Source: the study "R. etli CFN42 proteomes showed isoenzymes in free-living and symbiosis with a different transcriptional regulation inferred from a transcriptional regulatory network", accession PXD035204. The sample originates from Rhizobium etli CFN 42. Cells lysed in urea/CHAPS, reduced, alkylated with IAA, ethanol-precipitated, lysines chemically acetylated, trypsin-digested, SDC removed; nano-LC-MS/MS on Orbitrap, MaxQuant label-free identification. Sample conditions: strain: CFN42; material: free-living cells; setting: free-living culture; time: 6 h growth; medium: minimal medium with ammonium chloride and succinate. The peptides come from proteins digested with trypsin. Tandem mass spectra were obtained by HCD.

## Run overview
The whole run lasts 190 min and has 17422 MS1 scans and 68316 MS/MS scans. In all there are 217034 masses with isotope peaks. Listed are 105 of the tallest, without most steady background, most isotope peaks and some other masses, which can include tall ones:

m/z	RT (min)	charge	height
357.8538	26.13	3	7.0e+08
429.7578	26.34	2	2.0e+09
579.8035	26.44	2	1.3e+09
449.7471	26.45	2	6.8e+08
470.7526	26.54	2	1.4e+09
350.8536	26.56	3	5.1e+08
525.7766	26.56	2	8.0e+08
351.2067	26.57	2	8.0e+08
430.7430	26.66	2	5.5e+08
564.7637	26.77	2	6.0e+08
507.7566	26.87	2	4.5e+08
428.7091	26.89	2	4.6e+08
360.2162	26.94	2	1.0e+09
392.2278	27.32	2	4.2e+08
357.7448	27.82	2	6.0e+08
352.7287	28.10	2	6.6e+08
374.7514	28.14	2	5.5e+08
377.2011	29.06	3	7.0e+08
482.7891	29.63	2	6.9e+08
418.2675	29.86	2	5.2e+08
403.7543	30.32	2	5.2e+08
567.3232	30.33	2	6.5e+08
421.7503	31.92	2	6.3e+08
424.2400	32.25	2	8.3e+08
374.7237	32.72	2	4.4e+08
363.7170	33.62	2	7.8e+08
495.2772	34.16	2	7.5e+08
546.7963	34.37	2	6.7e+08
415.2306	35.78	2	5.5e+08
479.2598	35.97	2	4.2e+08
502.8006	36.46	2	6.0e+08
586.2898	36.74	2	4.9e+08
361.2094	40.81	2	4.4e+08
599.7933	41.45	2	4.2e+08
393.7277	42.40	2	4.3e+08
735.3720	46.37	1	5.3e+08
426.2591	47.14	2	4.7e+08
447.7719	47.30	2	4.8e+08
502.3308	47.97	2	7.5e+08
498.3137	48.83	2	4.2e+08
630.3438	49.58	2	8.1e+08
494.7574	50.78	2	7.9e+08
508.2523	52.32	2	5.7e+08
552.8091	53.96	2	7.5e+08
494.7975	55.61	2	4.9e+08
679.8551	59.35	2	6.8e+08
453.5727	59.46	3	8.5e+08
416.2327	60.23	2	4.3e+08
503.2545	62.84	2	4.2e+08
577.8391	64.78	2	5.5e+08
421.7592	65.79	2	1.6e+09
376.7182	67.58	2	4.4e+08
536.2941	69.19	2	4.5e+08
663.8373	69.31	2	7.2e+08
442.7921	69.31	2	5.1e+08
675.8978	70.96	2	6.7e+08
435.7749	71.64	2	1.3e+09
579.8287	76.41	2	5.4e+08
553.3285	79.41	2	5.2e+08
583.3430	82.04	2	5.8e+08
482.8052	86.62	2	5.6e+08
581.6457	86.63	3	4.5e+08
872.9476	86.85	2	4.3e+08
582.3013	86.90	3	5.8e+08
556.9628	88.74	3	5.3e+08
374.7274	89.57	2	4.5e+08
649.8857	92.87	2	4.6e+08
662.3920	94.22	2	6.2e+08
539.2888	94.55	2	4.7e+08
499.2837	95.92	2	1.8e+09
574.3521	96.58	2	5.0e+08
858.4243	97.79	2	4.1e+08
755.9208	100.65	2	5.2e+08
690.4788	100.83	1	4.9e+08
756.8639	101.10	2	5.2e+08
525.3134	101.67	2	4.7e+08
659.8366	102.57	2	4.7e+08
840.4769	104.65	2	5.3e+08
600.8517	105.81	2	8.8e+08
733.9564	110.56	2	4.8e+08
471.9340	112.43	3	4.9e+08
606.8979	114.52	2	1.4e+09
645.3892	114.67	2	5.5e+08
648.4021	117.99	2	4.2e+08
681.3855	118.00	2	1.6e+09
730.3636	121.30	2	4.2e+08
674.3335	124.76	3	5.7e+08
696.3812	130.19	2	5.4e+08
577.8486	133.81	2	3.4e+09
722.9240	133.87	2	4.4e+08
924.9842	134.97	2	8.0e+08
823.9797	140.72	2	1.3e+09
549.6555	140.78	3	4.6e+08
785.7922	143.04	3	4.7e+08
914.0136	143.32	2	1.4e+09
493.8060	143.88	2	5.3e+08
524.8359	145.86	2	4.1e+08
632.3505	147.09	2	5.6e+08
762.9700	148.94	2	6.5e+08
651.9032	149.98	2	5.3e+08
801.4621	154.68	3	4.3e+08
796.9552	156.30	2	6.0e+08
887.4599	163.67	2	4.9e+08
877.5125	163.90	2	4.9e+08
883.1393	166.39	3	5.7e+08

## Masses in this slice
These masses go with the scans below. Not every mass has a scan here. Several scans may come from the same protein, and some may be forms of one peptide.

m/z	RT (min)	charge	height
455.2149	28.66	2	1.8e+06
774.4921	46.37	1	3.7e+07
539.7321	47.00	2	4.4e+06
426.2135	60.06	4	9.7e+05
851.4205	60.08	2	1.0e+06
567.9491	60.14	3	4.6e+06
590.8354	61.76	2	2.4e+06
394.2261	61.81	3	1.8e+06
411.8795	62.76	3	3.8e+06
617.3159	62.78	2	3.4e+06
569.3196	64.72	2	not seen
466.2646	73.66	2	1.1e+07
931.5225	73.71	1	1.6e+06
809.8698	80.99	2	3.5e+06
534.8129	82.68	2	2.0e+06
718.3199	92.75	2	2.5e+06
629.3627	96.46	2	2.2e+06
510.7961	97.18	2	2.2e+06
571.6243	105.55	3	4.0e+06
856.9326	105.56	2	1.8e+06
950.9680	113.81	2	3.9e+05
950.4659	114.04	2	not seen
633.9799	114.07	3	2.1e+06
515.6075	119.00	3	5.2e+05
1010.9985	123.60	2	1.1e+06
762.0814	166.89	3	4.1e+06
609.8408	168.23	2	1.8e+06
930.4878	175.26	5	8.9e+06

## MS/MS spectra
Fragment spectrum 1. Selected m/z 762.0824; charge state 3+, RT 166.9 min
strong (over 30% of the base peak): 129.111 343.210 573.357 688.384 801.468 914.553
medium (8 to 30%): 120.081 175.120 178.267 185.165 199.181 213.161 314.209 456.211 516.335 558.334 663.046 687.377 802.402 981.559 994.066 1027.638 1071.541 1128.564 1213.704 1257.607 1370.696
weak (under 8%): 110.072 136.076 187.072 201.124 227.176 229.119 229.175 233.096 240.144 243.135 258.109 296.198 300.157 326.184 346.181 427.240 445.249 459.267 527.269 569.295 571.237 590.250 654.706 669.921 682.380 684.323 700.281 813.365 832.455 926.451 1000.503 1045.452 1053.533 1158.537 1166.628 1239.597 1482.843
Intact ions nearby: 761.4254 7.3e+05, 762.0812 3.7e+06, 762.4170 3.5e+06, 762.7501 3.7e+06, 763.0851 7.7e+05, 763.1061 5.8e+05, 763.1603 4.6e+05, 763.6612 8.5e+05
Candidate: no peptide assigned

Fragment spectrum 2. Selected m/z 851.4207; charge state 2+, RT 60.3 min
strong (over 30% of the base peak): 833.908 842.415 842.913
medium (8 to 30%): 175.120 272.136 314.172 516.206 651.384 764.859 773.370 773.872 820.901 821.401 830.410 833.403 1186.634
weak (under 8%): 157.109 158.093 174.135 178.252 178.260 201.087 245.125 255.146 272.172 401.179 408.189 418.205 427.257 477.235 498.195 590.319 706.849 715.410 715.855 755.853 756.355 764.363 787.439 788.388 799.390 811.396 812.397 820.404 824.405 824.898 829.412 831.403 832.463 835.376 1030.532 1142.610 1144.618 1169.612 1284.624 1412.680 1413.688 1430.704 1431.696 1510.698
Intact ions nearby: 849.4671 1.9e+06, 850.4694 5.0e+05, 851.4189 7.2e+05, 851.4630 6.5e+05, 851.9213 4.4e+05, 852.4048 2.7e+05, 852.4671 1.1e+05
Candidate: RDEDRWEVTAATPR
Estimated probability: 99%
Protein: Uncharacterized protein (GGE46_005880, A0A7W6VH92)
Fragment assignments: 157.109 (y1-H2O), 158.093 (y1-NH3), 175.120 (y1), 255.146 (y2-NH3), 272.136 (b2), 272.172 (y2), 401.179 (b3), 498.195 (b4-H2O), 516.206 (b4), 706.849 (y12-H2O 2+), 715.410 (y7), 715.855 (y12 2+), 755.853 (b13-NH3 2+), 756.355 (b13-NH3 2+ isotope), 764.363 (b13 2+), 764.859 (y13-NH3 2+), 773.370 (y13 2+), 773.872 (y13 2+ isotope), 842.415 (precursor-H2O 2+), 842.913 (precursor-NH3 2+), 1030.532 (y9), 1169.612 (y10-NH3), 1186.634 (y10), 1284.624 (y11-NH3), 1413.688 (y12-NH3), 1430.704 (y12), 1431.696 (y12 isotope), 1510.698 (b13-NH3)

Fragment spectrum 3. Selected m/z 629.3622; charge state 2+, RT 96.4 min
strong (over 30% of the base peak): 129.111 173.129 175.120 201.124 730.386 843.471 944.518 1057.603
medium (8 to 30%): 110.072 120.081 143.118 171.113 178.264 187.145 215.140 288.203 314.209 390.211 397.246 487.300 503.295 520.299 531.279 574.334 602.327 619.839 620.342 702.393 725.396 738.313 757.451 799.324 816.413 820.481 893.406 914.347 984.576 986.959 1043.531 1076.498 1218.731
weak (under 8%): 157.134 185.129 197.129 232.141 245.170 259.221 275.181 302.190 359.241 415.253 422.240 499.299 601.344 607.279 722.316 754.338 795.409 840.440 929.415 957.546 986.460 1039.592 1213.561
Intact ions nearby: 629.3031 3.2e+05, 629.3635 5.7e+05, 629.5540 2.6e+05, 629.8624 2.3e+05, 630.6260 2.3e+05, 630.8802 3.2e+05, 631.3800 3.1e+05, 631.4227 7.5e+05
Candidate: TVLTLQDQAIR
Estimated probability: 99%
Protein: Hypothetical conserved protein (RHE_CH01166, Q2KB15)
Fragment assignments: 157.134 (internal AI-CO), 173.129 (a2), 175.120 (y1), 185.129 (internal AI), 187.145 (internal LT-CO), 197.129 (internal LT-H2O), 201.124 (b2), 215.140 (internal LT), 288.203 (y2), 314.209 (b3), 359.241 (y3), 397.246 (b4-H2O), 415.253 (b4), 422.240 (y7 2+), 487.300 (y4), 520.299 (y9-H2O 2+), 602.327 (y5), 730.386 (y6), 843.471 (y7), 944.518 (y8), 1039.592 (y9-H2O), 1057.603 (y9)

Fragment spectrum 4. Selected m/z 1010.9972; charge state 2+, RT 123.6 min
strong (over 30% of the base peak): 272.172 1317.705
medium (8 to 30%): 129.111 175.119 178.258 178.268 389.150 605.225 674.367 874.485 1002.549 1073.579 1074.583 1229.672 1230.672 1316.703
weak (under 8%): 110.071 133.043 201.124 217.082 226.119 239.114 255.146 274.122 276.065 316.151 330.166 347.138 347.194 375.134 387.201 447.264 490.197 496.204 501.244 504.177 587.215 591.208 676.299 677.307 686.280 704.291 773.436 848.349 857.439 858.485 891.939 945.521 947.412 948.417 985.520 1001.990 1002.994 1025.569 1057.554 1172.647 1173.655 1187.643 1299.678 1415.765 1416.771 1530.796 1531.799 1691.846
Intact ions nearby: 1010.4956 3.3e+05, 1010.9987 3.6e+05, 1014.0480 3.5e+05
Candidate: unassigned

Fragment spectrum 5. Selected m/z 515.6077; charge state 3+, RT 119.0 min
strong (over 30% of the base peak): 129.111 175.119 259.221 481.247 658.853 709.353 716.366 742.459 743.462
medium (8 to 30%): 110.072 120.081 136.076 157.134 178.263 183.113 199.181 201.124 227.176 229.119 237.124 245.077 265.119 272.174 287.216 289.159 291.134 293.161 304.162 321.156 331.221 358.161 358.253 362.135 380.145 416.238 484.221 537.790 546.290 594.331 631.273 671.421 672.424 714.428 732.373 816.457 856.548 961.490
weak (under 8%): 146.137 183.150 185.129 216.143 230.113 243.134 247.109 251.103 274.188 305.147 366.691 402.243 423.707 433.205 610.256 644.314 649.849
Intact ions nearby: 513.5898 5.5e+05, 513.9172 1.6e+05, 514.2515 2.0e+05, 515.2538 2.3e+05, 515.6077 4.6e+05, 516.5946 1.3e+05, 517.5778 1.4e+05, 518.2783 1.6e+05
Candidate: LDELIPEFAADRR
Estimated probability: 99%
Protein: Hypothetical conserved protein (RHE_CH02434, Q2K7H4)
Fragment assignments: 120.081 (Imm-F), 175.119 (y1), 201.124 (a2), 229.119 (b2), 331.221 (y2), 358.161 (b3), 481.247 (y8 2+), 537.790 (y9 2+), 594.331 (y10 2+), 631.273 (internal PEFAAD), 649.849 (y11-H2O 2+), 658.853 (y11 2+), 716.366 (y12 2+), 961.490 (y8)

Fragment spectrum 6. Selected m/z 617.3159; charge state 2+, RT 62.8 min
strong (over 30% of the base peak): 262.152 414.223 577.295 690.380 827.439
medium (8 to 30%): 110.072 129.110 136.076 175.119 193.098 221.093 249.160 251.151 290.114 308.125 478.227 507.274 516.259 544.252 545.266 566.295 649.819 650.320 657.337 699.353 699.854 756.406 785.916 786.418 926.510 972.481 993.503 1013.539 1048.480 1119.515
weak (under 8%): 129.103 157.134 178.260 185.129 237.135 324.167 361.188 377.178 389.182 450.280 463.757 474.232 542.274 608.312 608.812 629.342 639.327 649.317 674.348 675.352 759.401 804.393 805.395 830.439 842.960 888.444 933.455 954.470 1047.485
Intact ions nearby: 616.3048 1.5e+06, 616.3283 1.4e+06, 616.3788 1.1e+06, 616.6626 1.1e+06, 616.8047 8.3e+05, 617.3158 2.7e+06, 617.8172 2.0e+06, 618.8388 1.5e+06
Candidate: GYSVHLVTDSR
Estimated probability: 99%
Protein: UDP-N-acetylglucosamine--N-acetylmuramyl-(pentapeptide) pyrophosphoryl-undecaprenol N-acetylglucosamine transferase (murG, Q2K6C1)
Fragment assignments: 110.072 (Imm-H), 136.076 (Imm-Y), 175.119 (y1), 193.098 (a2), 221.093 (b2), 237.135 (internal VH), 251.151 (internal HL), 262.152 (y2), 290.114 (b3-H2O), 308.125 (b3), 324.167 (internal SVH), 377.178 (y3), 389.182 (b4-H2O), 414.223 (y7 2+), 463.757 (y8 2+), 478.227 (y4), 507.274 (y9 2+), 516.259 (a5), 544.252 (b5), 577.295 (y5), 608.312 (precursor-H2O 2+), 629.342 (a6), 639.327 (b6-H2O), 657.337 (b6), 690.380 (y6), 756.406 (b7), 827.439 (y7), 926.510 (y8), 954.470 (b9-H2O), 972.481 (b9), 1013.539 (y9)

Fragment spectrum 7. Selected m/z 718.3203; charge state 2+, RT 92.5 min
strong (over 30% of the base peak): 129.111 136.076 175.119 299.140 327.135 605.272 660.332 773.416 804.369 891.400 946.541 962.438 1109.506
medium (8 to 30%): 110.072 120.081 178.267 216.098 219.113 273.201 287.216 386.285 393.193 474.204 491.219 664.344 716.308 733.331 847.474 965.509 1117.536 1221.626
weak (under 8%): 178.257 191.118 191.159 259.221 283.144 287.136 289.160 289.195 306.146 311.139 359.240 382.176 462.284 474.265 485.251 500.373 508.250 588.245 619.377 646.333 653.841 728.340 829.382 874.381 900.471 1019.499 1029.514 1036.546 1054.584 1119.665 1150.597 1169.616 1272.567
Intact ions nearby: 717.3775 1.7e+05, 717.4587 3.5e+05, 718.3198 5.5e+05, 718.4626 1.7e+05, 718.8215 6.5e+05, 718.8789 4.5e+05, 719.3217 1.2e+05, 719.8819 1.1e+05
Candidate: YYFASAQPDSMR
Estimated probability: 99%
Protein: ProQ/FinO domain-containing protein (GGE46_003907, A0A7W7EFS2)
Fragment assignments: 120.081 (Imm-F), 136.076 (Imm-Y), 175.119 (y1), 191.118 (internal FA-CO), 219.113 (internal FA), 283.144 (internal YF-CO), 287.136 (internal SAQ), 299.140 (a2), 306.146 (internal FAS), 311.139 (internal YF), 327.135 (b2), 382.176 (internal YFA), 393.193 (y3), 474.204 (b3), 588.245 (y5-NH3), 605.272 (y5), 716.308 (y6-NH3), 733.331 (y6), 804.369 (y7), 874.381 (y8-NH3), 891.400 (y8), 962.438 (y9), 1109.506 (y10), 1272.567 (y11)

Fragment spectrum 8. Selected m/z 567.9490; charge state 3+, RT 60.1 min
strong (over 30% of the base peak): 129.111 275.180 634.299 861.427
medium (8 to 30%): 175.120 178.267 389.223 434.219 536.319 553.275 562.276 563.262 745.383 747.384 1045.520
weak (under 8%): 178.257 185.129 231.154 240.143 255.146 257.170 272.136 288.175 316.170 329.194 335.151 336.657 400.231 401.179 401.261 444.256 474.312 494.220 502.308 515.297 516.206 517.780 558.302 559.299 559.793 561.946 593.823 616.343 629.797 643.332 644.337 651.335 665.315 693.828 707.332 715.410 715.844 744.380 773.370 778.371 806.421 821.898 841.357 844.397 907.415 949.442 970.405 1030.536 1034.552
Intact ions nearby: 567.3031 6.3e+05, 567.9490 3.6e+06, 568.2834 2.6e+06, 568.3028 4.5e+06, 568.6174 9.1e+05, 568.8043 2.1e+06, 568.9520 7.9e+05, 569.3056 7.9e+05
Same neutral mass as scan 2, at another charge and at about the same time. Shared peaks include scan 2's b2, b3, b4, y1, y7, y9 and y13 2+.
Candidate: RDEDRWEVTAATPR
Estimated probability: 99%
Protein: Uncharacterized protein (GGE46_005880, A0A7W6VH92)
Fragment assignments: 175.120 (y1), 255.146 (y2-NH3), 272.136 (b2), 336.657 (b5 2+), 401.179 (b3), 444.256 (y4), 494.220 (b7 2+), 515.297 (y5), 516.206 (b4), 561.946 (precursor-H2O 3+), 562.276 (precursor-NH3 3+), 593.823 (y10 2+), 616.343 (y6), 629.797 (b10 2+), 651.335 (y11 2+), 665.315 (b11 2+), 707.332 (b12-NH3 2+), 715.410 (y7), 715.844 (b12 2+), 773.370 (y13 2+), 841.357 (b6-NH3), 970.405 (b7-NH3), 1030.536 (y9)

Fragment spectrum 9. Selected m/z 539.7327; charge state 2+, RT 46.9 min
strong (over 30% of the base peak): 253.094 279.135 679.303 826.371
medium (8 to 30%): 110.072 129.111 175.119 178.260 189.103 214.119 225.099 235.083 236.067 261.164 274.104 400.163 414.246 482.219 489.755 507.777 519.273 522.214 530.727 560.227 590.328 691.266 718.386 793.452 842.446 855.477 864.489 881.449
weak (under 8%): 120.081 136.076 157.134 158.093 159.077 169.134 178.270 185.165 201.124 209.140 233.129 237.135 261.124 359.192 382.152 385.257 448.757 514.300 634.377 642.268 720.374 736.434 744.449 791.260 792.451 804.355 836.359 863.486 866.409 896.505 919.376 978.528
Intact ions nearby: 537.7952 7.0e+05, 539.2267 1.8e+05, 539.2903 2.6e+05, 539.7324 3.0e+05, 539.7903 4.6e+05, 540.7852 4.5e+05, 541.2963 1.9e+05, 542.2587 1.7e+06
Candidate: DHFC[+57.0215]C[+57.0215]ALR
Estimated probability: 99%
Protein: Uncharacterized protein (GGE46_005880, A0A7W6VH92)
Fragment assignments: 110.072 (Imm-H), 120.081 (Imm-F), 158.093 (y1-NH3), 175.119 (y1), 225.099 (a2), 235.083 (b2-H2O), 253.094 (b2), 382.152 (b3-H2O), 400.163 (b3), 482.219 (y7 2+), 519.273 (y4), 530.727 (precursor-H2O 2+), 679.303 (y5), 791.260 (b6), 826.371 (y6)

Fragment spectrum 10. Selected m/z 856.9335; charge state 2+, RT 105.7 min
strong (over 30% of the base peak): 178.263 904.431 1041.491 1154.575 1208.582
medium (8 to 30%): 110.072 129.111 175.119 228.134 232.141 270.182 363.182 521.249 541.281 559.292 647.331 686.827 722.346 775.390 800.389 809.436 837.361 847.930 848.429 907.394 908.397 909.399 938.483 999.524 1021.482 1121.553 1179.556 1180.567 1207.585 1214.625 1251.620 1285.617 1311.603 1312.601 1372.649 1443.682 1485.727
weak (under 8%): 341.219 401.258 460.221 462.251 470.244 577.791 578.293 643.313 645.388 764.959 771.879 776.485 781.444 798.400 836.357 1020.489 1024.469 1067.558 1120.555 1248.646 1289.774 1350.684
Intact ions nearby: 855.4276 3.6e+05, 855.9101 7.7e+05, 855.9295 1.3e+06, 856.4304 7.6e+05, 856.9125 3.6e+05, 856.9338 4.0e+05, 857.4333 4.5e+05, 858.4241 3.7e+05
Candidate: LGVASMLHEQNAVMGR
Estimated probability: 99%
Protein: UDP-N-acetylglucosamine--N-acetylmuramyl-(pentapeptide) pyrophosphoryl-undecaprenol N-acetylglucosamine transferase (murG, Q2K6C1)
Fragment assignments: 110.072 (Imm-H), 175.119 (y1), 228.134 (internal GVA), 232.141 (y2), 270.182 (b3), 341.219 (b4), 363.182 (y3), 462.251 (y4), 521.249 (y9 2+), 541.281 (b6-H2O), 559.292 (b6), 577.791 (y10 2+), 578.293 (y10 2+ isotope), 643.313 (y11 2+), 647.331 (y6), 686.827 (y12 2+), 722.346 (y13 2+), 771.879 (y14 2+), 775.390 (y7), 781.444 (a8), 800.389 (y15 2+), 809.436 (b8), 847.930 (precursor-H2O 2+), 848.429 (precursor-H2O 2+ isotope), 904.431 (y8), 938.483 (b9), 1024.469 (y9-NH3), 1041.491 (y9), 1154.575 (y10), 1251.620 (b12), 1285.617 (y11), 1350.684 (b13), 1372.649 (y12), 1443.682 (y13)

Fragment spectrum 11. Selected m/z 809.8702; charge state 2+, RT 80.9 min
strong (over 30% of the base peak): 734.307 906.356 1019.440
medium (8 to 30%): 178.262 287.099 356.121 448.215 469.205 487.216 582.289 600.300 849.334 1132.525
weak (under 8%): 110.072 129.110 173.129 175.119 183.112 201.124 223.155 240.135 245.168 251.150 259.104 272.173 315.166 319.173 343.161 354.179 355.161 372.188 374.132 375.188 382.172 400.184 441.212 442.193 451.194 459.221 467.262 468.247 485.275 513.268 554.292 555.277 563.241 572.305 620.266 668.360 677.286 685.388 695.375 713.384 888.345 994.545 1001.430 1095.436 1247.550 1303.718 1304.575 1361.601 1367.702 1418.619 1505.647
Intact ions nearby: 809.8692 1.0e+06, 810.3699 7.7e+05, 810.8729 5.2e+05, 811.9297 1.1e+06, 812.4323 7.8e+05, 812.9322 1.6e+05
Candidate: LSGGGDLLGDGGGDEGSR
Estimated probability: 99%
Protein: Probable peptide ABC transporter, permease protein (RHE_CH00176, Q2KDT5)
Fragment assignments: 173.129 (a2), 175.119 (y1), 183.112 (b2-H2O), 201.124 (b2), 240.135 (b3-H2O), 259.104 (internal SGGG), 287.099 (internal GGGD), 315.166 (b4), 319.173 (y3), 343.161 (internal GGDL), 354.179 (b5-H2O), 372.188 (b5), 448.215 (y4), 459.221 (a6), 469.205 (b6-H2O), 487.216 (b6), 563.241 (y5), 572.305 (a7), 582.289 (b7-H2O), 600.300 (b7), 620.266 (y6), 677.286 (y7), 685.388 (a8), 695.375 (b8-H2O), 713.384 (b8), 734.307 (y8), 849.334 (y9), 888.345 (y10-H2O), 906.356 (y10), 1001.430 (y11-H2O), 1019.440 (y11), 1132.525 (y12), 1247.550 (y13), 1304.575 (y14), 1361.601 (y15), 1418.619 (y16), 1505.647 (y17)

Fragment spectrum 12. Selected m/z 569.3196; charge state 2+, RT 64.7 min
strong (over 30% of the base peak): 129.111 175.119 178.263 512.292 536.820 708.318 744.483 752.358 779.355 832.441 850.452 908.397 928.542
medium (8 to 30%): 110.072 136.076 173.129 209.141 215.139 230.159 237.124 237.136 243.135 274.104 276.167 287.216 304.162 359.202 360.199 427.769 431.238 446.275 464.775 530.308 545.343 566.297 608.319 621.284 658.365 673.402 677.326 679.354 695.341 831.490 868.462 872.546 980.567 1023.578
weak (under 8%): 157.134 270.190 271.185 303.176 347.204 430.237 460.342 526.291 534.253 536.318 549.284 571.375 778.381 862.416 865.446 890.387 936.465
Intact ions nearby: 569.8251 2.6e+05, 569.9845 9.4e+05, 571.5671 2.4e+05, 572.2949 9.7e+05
Candidate: no reliable match

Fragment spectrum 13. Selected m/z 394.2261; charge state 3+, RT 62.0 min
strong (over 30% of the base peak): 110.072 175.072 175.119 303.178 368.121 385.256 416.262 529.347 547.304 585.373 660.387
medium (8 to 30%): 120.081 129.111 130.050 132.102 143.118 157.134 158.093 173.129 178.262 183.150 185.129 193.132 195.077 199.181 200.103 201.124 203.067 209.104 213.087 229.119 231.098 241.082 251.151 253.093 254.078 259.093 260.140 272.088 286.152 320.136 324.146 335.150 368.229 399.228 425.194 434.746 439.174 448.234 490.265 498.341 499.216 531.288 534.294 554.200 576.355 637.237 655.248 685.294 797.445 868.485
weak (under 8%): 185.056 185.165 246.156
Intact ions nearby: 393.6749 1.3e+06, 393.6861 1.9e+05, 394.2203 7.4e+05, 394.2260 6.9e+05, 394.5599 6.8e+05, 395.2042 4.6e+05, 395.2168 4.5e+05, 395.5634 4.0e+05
Candidate: LAQAHLVIC[+57.0215]R
Estimated probability: 99%
Protein: UDP-N-acetylglucosamine--N-acetylmuramyl-(pentapeptide) pyrophosphoryl-undecaprenol N-acetylglucosamine transferase (murG, Q2K6C1)
Fragment assignments: 110.072 (Imm-H), 157.134 (a2), 158.093 (y1-NH3), 175.119 (y1), 185.129 (b2), 335.150 (y2), 399.228 (y6 2+), 434.746 (y7 2+), 448.234 (y3), 490.265 (y8-NH3 2+), 534.294 (y9 2+), 547.304 (y4), 660.387 (y5), 797.445 (y6), 868.485 (y7)

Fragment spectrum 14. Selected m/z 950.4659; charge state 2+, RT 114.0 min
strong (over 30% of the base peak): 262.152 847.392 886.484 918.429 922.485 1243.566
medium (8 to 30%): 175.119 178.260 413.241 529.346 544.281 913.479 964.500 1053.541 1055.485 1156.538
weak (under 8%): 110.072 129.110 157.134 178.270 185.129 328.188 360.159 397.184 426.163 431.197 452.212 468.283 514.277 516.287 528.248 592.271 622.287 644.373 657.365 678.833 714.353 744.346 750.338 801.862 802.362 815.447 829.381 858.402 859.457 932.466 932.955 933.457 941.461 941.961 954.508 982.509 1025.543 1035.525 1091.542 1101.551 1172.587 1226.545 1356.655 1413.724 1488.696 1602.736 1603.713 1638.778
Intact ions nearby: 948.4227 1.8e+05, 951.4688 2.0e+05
Candidate: ALIDMISTHAPGTGASDSR
Estimated probability: 99%
Protein: Pilus assembly protein (RHE_PE00311, Q2K0V2)
Fragment assignments: 110.072 (Imm-H), 157.134 (a2), 175.119 (y1), 185.129 (b2), 262.152 (y2), 360.159 (internal IDM), 397.184 (internal STHA), 413.241 (b4), 516.287 (a5), 528.248 (y11 2+), 544.281 (b5), 592.271 (y6), 622.287 (y13 2+), 657.365 (b6), 678.833 (y14 2+), 744.346 (y15 2+), 750.338 (y8), 801.862 (y16 2+), 802.362 (y16 2+ isotope), 829.381 (y9-H2O), 847.392 (y9), 858.402 (y17 2+), 918.429 (y10), 941.461 (precursor-H2O 2+), 941.961 (precursor-NH3 2+), 954.508 (a9), 964.500 (b9-H2O), 982.509 (b9), 1025.543 (a10), 1035.525 (b10-H2O), 1053.541 (b10), 1055.485 (y11), 1156.538 (y12), 1226.545 (y13-NH3), 1243.566 (y13), 1356.655 (y14), 1602.736 (y16), 1638.778 (b17)

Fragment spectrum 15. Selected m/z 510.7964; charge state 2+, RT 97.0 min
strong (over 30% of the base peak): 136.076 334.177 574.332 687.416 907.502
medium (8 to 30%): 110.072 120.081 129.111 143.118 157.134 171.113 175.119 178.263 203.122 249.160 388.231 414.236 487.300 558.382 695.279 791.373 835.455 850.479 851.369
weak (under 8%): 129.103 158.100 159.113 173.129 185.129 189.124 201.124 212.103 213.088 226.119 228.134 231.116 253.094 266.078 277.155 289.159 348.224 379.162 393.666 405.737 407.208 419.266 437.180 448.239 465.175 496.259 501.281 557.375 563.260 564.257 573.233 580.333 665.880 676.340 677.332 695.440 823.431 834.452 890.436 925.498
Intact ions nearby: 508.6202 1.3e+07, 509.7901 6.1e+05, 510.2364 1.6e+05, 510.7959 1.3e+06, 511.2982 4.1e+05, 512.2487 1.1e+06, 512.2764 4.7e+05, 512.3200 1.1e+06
Candidate: LGYLSVVNR
Estimated probability: 99%
Protein: Probable peptide ABC transporter, permease protein (RHE_CH00176, Q2KDT5)
Fragment assignments: 136.076 (Imm-Y), 143.118 (a2), 171.113 (b2), 173.129 (internal LS-CO), 175.119 (y1), 201.124 (internal LS), 249.160 (internal YL-CO), 277.155 (internal YL), 334.177 (b3), 388.231 (y3), 487.300 (y4), 574.332 (y5), 687.416 (y6), 850.479 (y7), 907.502 (y8)

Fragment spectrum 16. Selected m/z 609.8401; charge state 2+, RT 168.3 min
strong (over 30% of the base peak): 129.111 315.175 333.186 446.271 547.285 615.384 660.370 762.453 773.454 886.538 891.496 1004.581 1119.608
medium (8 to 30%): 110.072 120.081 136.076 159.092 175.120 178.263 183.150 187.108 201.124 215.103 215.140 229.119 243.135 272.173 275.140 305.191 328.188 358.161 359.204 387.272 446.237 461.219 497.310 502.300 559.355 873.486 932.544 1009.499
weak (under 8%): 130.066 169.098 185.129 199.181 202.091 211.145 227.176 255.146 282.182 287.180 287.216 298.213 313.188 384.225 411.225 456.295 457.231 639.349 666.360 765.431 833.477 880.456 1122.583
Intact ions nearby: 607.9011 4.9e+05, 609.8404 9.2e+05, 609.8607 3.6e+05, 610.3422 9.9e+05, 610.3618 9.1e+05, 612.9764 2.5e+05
Candidate: VDLEFIDLVR
Estimated probability: 99%
Protein: Pilus assembly protein (RHE_PE00311, Q2K0V2)
Fragment assignments: 120.081 (Imm-F), 175.120 (y1), 187.108 (a2), 215.103 (b2), 328.188 (b3), 358.161 (internal DLE), 387.272 (y3), 457.231 (b4), 502.300 (y4), 615.384 (y5), 762.453 (y6), 873.486 (y7-H2O), 891.496 (y7), 1004.581 (y8), 1119.608 (y9)

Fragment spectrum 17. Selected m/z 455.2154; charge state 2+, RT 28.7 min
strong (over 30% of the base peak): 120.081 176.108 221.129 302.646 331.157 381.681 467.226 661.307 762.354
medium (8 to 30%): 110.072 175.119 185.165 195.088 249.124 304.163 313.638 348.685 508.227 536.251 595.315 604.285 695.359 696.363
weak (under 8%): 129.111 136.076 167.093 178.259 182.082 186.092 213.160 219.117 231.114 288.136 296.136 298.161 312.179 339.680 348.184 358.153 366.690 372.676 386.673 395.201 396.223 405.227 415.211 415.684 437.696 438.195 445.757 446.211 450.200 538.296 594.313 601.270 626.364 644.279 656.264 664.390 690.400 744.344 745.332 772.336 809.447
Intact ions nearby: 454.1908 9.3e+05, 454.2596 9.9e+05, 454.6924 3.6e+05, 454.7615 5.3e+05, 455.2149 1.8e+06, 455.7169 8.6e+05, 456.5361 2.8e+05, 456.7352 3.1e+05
Candidate: FTGHYER
Estimated probability: 99%
Protein: Hypothetical conserved membrane protein (RHE_CH01317, Q2KAL4)
Fragment assignments: 110.072 (Imm-H), 120.081 (Imm-F), 136.076 (Imm-Y), 167.093 (internal GH-CO), 175.119 (y1), 195.088 (internal GH), 221.129 (a2), 231.114 (b2-H2O), 249.124 (b2), 288.136 (b3-H2O), 296.136 (internal TGH), 302.646 (y4 2+), 304.163 (y2), 331.157 (y5 2+), 358.153 (internal GHY), 372.676 (y6-H2O 2+), 381.681 (y6 2+), 446.211 (precursor-H2O 2+), 450.200 (y3-NH3), 467.226 (y3), 604.285 (y4), 644.279 (y5-NH3), 661.307 (y5), 744.344 (y6-H2O), 745.332 (y6-NH3), 762.354 (y6)

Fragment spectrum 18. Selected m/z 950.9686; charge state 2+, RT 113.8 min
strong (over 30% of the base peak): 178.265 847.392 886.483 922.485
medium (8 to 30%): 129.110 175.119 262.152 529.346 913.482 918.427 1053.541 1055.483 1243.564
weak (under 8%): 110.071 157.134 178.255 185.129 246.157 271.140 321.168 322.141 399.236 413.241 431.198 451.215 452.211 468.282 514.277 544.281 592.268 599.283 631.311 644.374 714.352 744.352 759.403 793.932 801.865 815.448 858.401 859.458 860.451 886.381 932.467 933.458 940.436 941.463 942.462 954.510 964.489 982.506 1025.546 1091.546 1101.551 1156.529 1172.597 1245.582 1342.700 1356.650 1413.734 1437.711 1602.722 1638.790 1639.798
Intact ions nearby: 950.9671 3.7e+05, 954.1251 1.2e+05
Candidate: ALIDMISTHAPGTGASDSR picked at isotope +1
Estimated probability: 99%
Protein: Pilus assembly protein (RHE_PE00311, Q2K0V2)
Fragment assignments: 110.071 (Imm-H), 157.134 (a2), 175.119 (y1), 185.129 (b2), 262.152 (y2), 413.241 (b4), 544.281 (b5), 592.268 (y6), 744.352 (y15 2+), 801.865 (y16 2+), 847.392 (y9), 858.401 (y17 2+), 918.427 (y10), 941.463 (precursor-H2O 2+), 954.510 (a9), 964.489 (b9-H2O), 982.506 (b9), 1025.546 (a10), 1053.541 (b10), 1055.483 (y11), 1156.529 (y12), 1243.564 (y13), 1356.650 (y14), 1602.722 (y16), 1638.790 (b17), 1639.798 (b17 isotope)

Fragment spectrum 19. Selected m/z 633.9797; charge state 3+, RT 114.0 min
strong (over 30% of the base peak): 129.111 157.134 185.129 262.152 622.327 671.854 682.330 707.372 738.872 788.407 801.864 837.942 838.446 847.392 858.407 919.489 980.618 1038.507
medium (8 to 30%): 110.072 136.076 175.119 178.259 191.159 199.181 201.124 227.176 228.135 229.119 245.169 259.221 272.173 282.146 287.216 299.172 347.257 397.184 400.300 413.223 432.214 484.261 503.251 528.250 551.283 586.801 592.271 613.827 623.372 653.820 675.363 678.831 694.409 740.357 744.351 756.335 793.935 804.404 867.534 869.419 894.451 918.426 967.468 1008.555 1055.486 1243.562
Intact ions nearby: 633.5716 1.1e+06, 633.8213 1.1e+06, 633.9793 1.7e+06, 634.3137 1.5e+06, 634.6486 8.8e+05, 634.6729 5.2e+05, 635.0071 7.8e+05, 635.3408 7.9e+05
The same neutral mass as scan 14, in a different charge state and at about the same time. The peaks in common include that scan's y10, y11, y11 2+, y13, y14 2+, y15 2+, y16 2+ and y17 2+.
Candidate: ALIDMISTHAPGTGASDSR
Estimated probability: 99%
Protein: Pilus assembly protein (RHE_PE00311, Q2K0V2)
Fragment assignments: 110.072 (Imm-H), 157.134 (a2), 175.119 (y1), 185.129 (b2), 262.152 (y2), 397.184 (internal STHA), 528.250 (y11 2+), 592.271 (y6), 678.831 (y14 2+), 744.351 (y15 2+), 801.864 (y16 2+), 847.392 (y9), 858.407 (y17 2+), 918.426 (y10), 1055.486 (y11), 1243.562 (y13)

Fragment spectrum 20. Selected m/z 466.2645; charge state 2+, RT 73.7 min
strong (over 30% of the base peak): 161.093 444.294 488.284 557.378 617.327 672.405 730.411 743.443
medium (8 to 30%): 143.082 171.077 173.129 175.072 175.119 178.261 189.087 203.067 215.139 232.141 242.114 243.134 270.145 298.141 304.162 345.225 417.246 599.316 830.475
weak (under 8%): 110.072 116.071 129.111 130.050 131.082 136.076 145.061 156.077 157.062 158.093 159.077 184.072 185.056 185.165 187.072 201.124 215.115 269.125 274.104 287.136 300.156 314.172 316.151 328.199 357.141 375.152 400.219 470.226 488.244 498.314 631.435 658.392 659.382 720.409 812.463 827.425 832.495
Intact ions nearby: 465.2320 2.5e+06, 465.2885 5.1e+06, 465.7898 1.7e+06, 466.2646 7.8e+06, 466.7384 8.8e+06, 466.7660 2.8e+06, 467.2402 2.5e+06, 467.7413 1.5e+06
Candidate: TSADLVLGR
Estimated probability: 99%
Protein: Uncharacterized protein (GGE46_005880, A0A7W6VH92)
Fragment assignments: 131.082 (internal SA-CO), 158.093 (y1-NH3), 159.077 (internal SA), 161.093 (a2), 171.077 (b2-H2O), 175.119 (y1), 187.072 (internal AD), 189.087 (b2), 215.115 (y2-NH3), 232.141 (y2), 242.114 (b3-H2O), 274.104 (internal SAD), 300.156 (internal ADL), 328.199 (y3-NH3), 345.225 (y3), 357.141 (b4-H2O), 375.152 (b4), 444.294 (y4), 470.226 (b5-H2O), 557.378 (y5), 672.405 (y6), 743.443 (y7), 812.463 (y8-H2O), 830.475 (y8)
Apparently also in the isolation window: DSLEALER, charge 2, m/z 466.74; its peaks: 203.067 (b2), 304.162 (y2), 316.151 (b3), 417.246 (y3), 488.284 (y4), 617.327 (y5), 730.411 (y6)

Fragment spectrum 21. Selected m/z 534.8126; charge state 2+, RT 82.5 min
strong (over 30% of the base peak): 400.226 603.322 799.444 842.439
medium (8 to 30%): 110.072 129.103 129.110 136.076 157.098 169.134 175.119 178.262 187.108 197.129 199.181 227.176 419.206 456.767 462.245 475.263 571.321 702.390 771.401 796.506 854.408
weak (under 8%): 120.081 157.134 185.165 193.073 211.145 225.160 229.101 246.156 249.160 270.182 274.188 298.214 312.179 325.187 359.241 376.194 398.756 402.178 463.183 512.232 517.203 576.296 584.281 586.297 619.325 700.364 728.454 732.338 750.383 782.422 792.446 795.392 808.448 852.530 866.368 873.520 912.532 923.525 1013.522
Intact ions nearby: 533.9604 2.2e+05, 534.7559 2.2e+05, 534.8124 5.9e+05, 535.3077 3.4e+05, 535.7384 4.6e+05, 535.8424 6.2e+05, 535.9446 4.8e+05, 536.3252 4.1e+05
Candidate: GVLPVQVNSR
Estimated probability: 99%
Protein: Pilus assembly protein (RHE_PE00311, Q2K0V2)
Fragment assignments: 129.103 (a2), 157.098 (b2), 169.134 (internal PV-CO), 175.119 (y1), 197.129 (internal PV), 211.145 (internal LP), 270.182 (b3), 325.187 (internal PVQ), 376.194 (y3), 400.226 (y7 2+), 456.767 (y8 2+), 475.263 (y4), 586.297 (y5-NH3), 603.322 (y5), 702.390 (y6), 782.422 (y7-NH3), 799.444 (y7), 912.532 (y8)

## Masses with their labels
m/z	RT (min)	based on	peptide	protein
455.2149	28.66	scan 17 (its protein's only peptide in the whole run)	FTGHYER	Hypothetical conserved membrane protein (Q2KAL4) (rests on one peptide)
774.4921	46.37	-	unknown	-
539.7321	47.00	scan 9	DHFC[+57.0215]C[+57.0215]ALR	Uncharacterized protein (A0A7W6VH92)
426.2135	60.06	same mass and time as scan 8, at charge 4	RDEDRWEVTAATPR	Uncharacterized protein (A0A7W6VH92)
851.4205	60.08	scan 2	RDEDRWEVTAATPR	Uncharacterized protein (A0A7W6VH92)
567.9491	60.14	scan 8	RDEDRWEVTAATPR	Uncharacterized protein (A0A7W6VH92)
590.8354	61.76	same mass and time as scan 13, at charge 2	LAQAHLVIC[+57.0215]R	murG
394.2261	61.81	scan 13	LAQAHLVIC[+57.0215]R	murG
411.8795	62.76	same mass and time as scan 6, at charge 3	GYSVHLVTDSR	murG
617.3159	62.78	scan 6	GYSVHLVTDSR	murG
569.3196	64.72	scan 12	unknown	-
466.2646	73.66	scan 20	TSADLVLGR	Uncharacterized protein (A0A7W6VH92)
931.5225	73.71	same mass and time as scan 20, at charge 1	TSADLVLGR	Uncharacterized protein (A0A7W6VH92)
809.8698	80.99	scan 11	LSGGGDLLGDGGGDEGSR	Probable peptide ABC transporter, permease protein (Q2KDT5)
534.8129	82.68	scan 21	GVLPVQVNSR	Pilus assembly protein (Q2K0V2)
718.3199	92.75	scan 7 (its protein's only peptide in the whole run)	YYFASAQPDSMR	ProQ/FinO domain-containing protein (A0A7W7EFS2) (rests on one peptide)
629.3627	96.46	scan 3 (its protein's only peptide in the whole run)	TVLTLQDQAIR	Hypothetical conserved protein (Q2KB15) (rests on one peptide)
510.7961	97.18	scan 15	LGYLSVVNR	Probable peptide ABC transporter, permease protein (Q2KDT5)
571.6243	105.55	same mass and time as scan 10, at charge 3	LGVASMLHEQNAVMGR	murG
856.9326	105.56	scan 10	LGVASMLHEQNAVMGR	murG
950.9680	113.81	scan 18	ALIDMISTHAPGTGASDSR picked at isotope +1	Pilus assembly protein (Q2K0V2)
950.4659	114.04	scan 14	ALIDMISTHAPGTGASDSR	Pilus assembly protein (Q2K0V2)
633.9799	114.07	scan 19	ALIDMISTHAPGTGASDSR	Pilus assembly protein (Q2K0V2)
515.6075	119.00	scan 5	LDELIPEFAADRR	Hypothetical conserved protein (Q2K7H4)
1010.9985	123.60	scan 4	unknown	-
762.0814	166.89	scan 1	unknown	-
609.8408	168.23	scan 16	VDLEFIDLVR	Pilus assembly protein (Q2K0V2)
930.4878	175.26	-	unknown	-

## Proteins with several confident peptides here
- Scans 2, 8, 9 and 20: 3 peptides of Uncharacterized protein (GGE46_005880, A0A7W6VH92). These scans cover residues 24-46 and 53-60 of its 99 residues.
- Scans 6, 10 and 13: 3 peptides of UDP-N-acetylglucosamine--N-acetylmuramyl-(pentapeptide) pyrophosphoryl-undecaprenol N-acetylglucosamine transferase (murG, Q2K6C1). These scans cover residues 31-41, 114-129 and 256-265 of its 374 residues.
- Scans 11 and 15: 2 peptides of Probable peptide ABC transporter, permease protein (RHE_CH00176, Q2KDT5). These scans cover residues 53-70 and 313-321 of its 362 residues.
- Scans 14, 16, 18, 19 and 21: 3 peptides of Pilus assembly protein (RHE_PE00311, Q2K0V2). These scans cover residues 119-137, 206-215 and 356-365 of its 380 residues.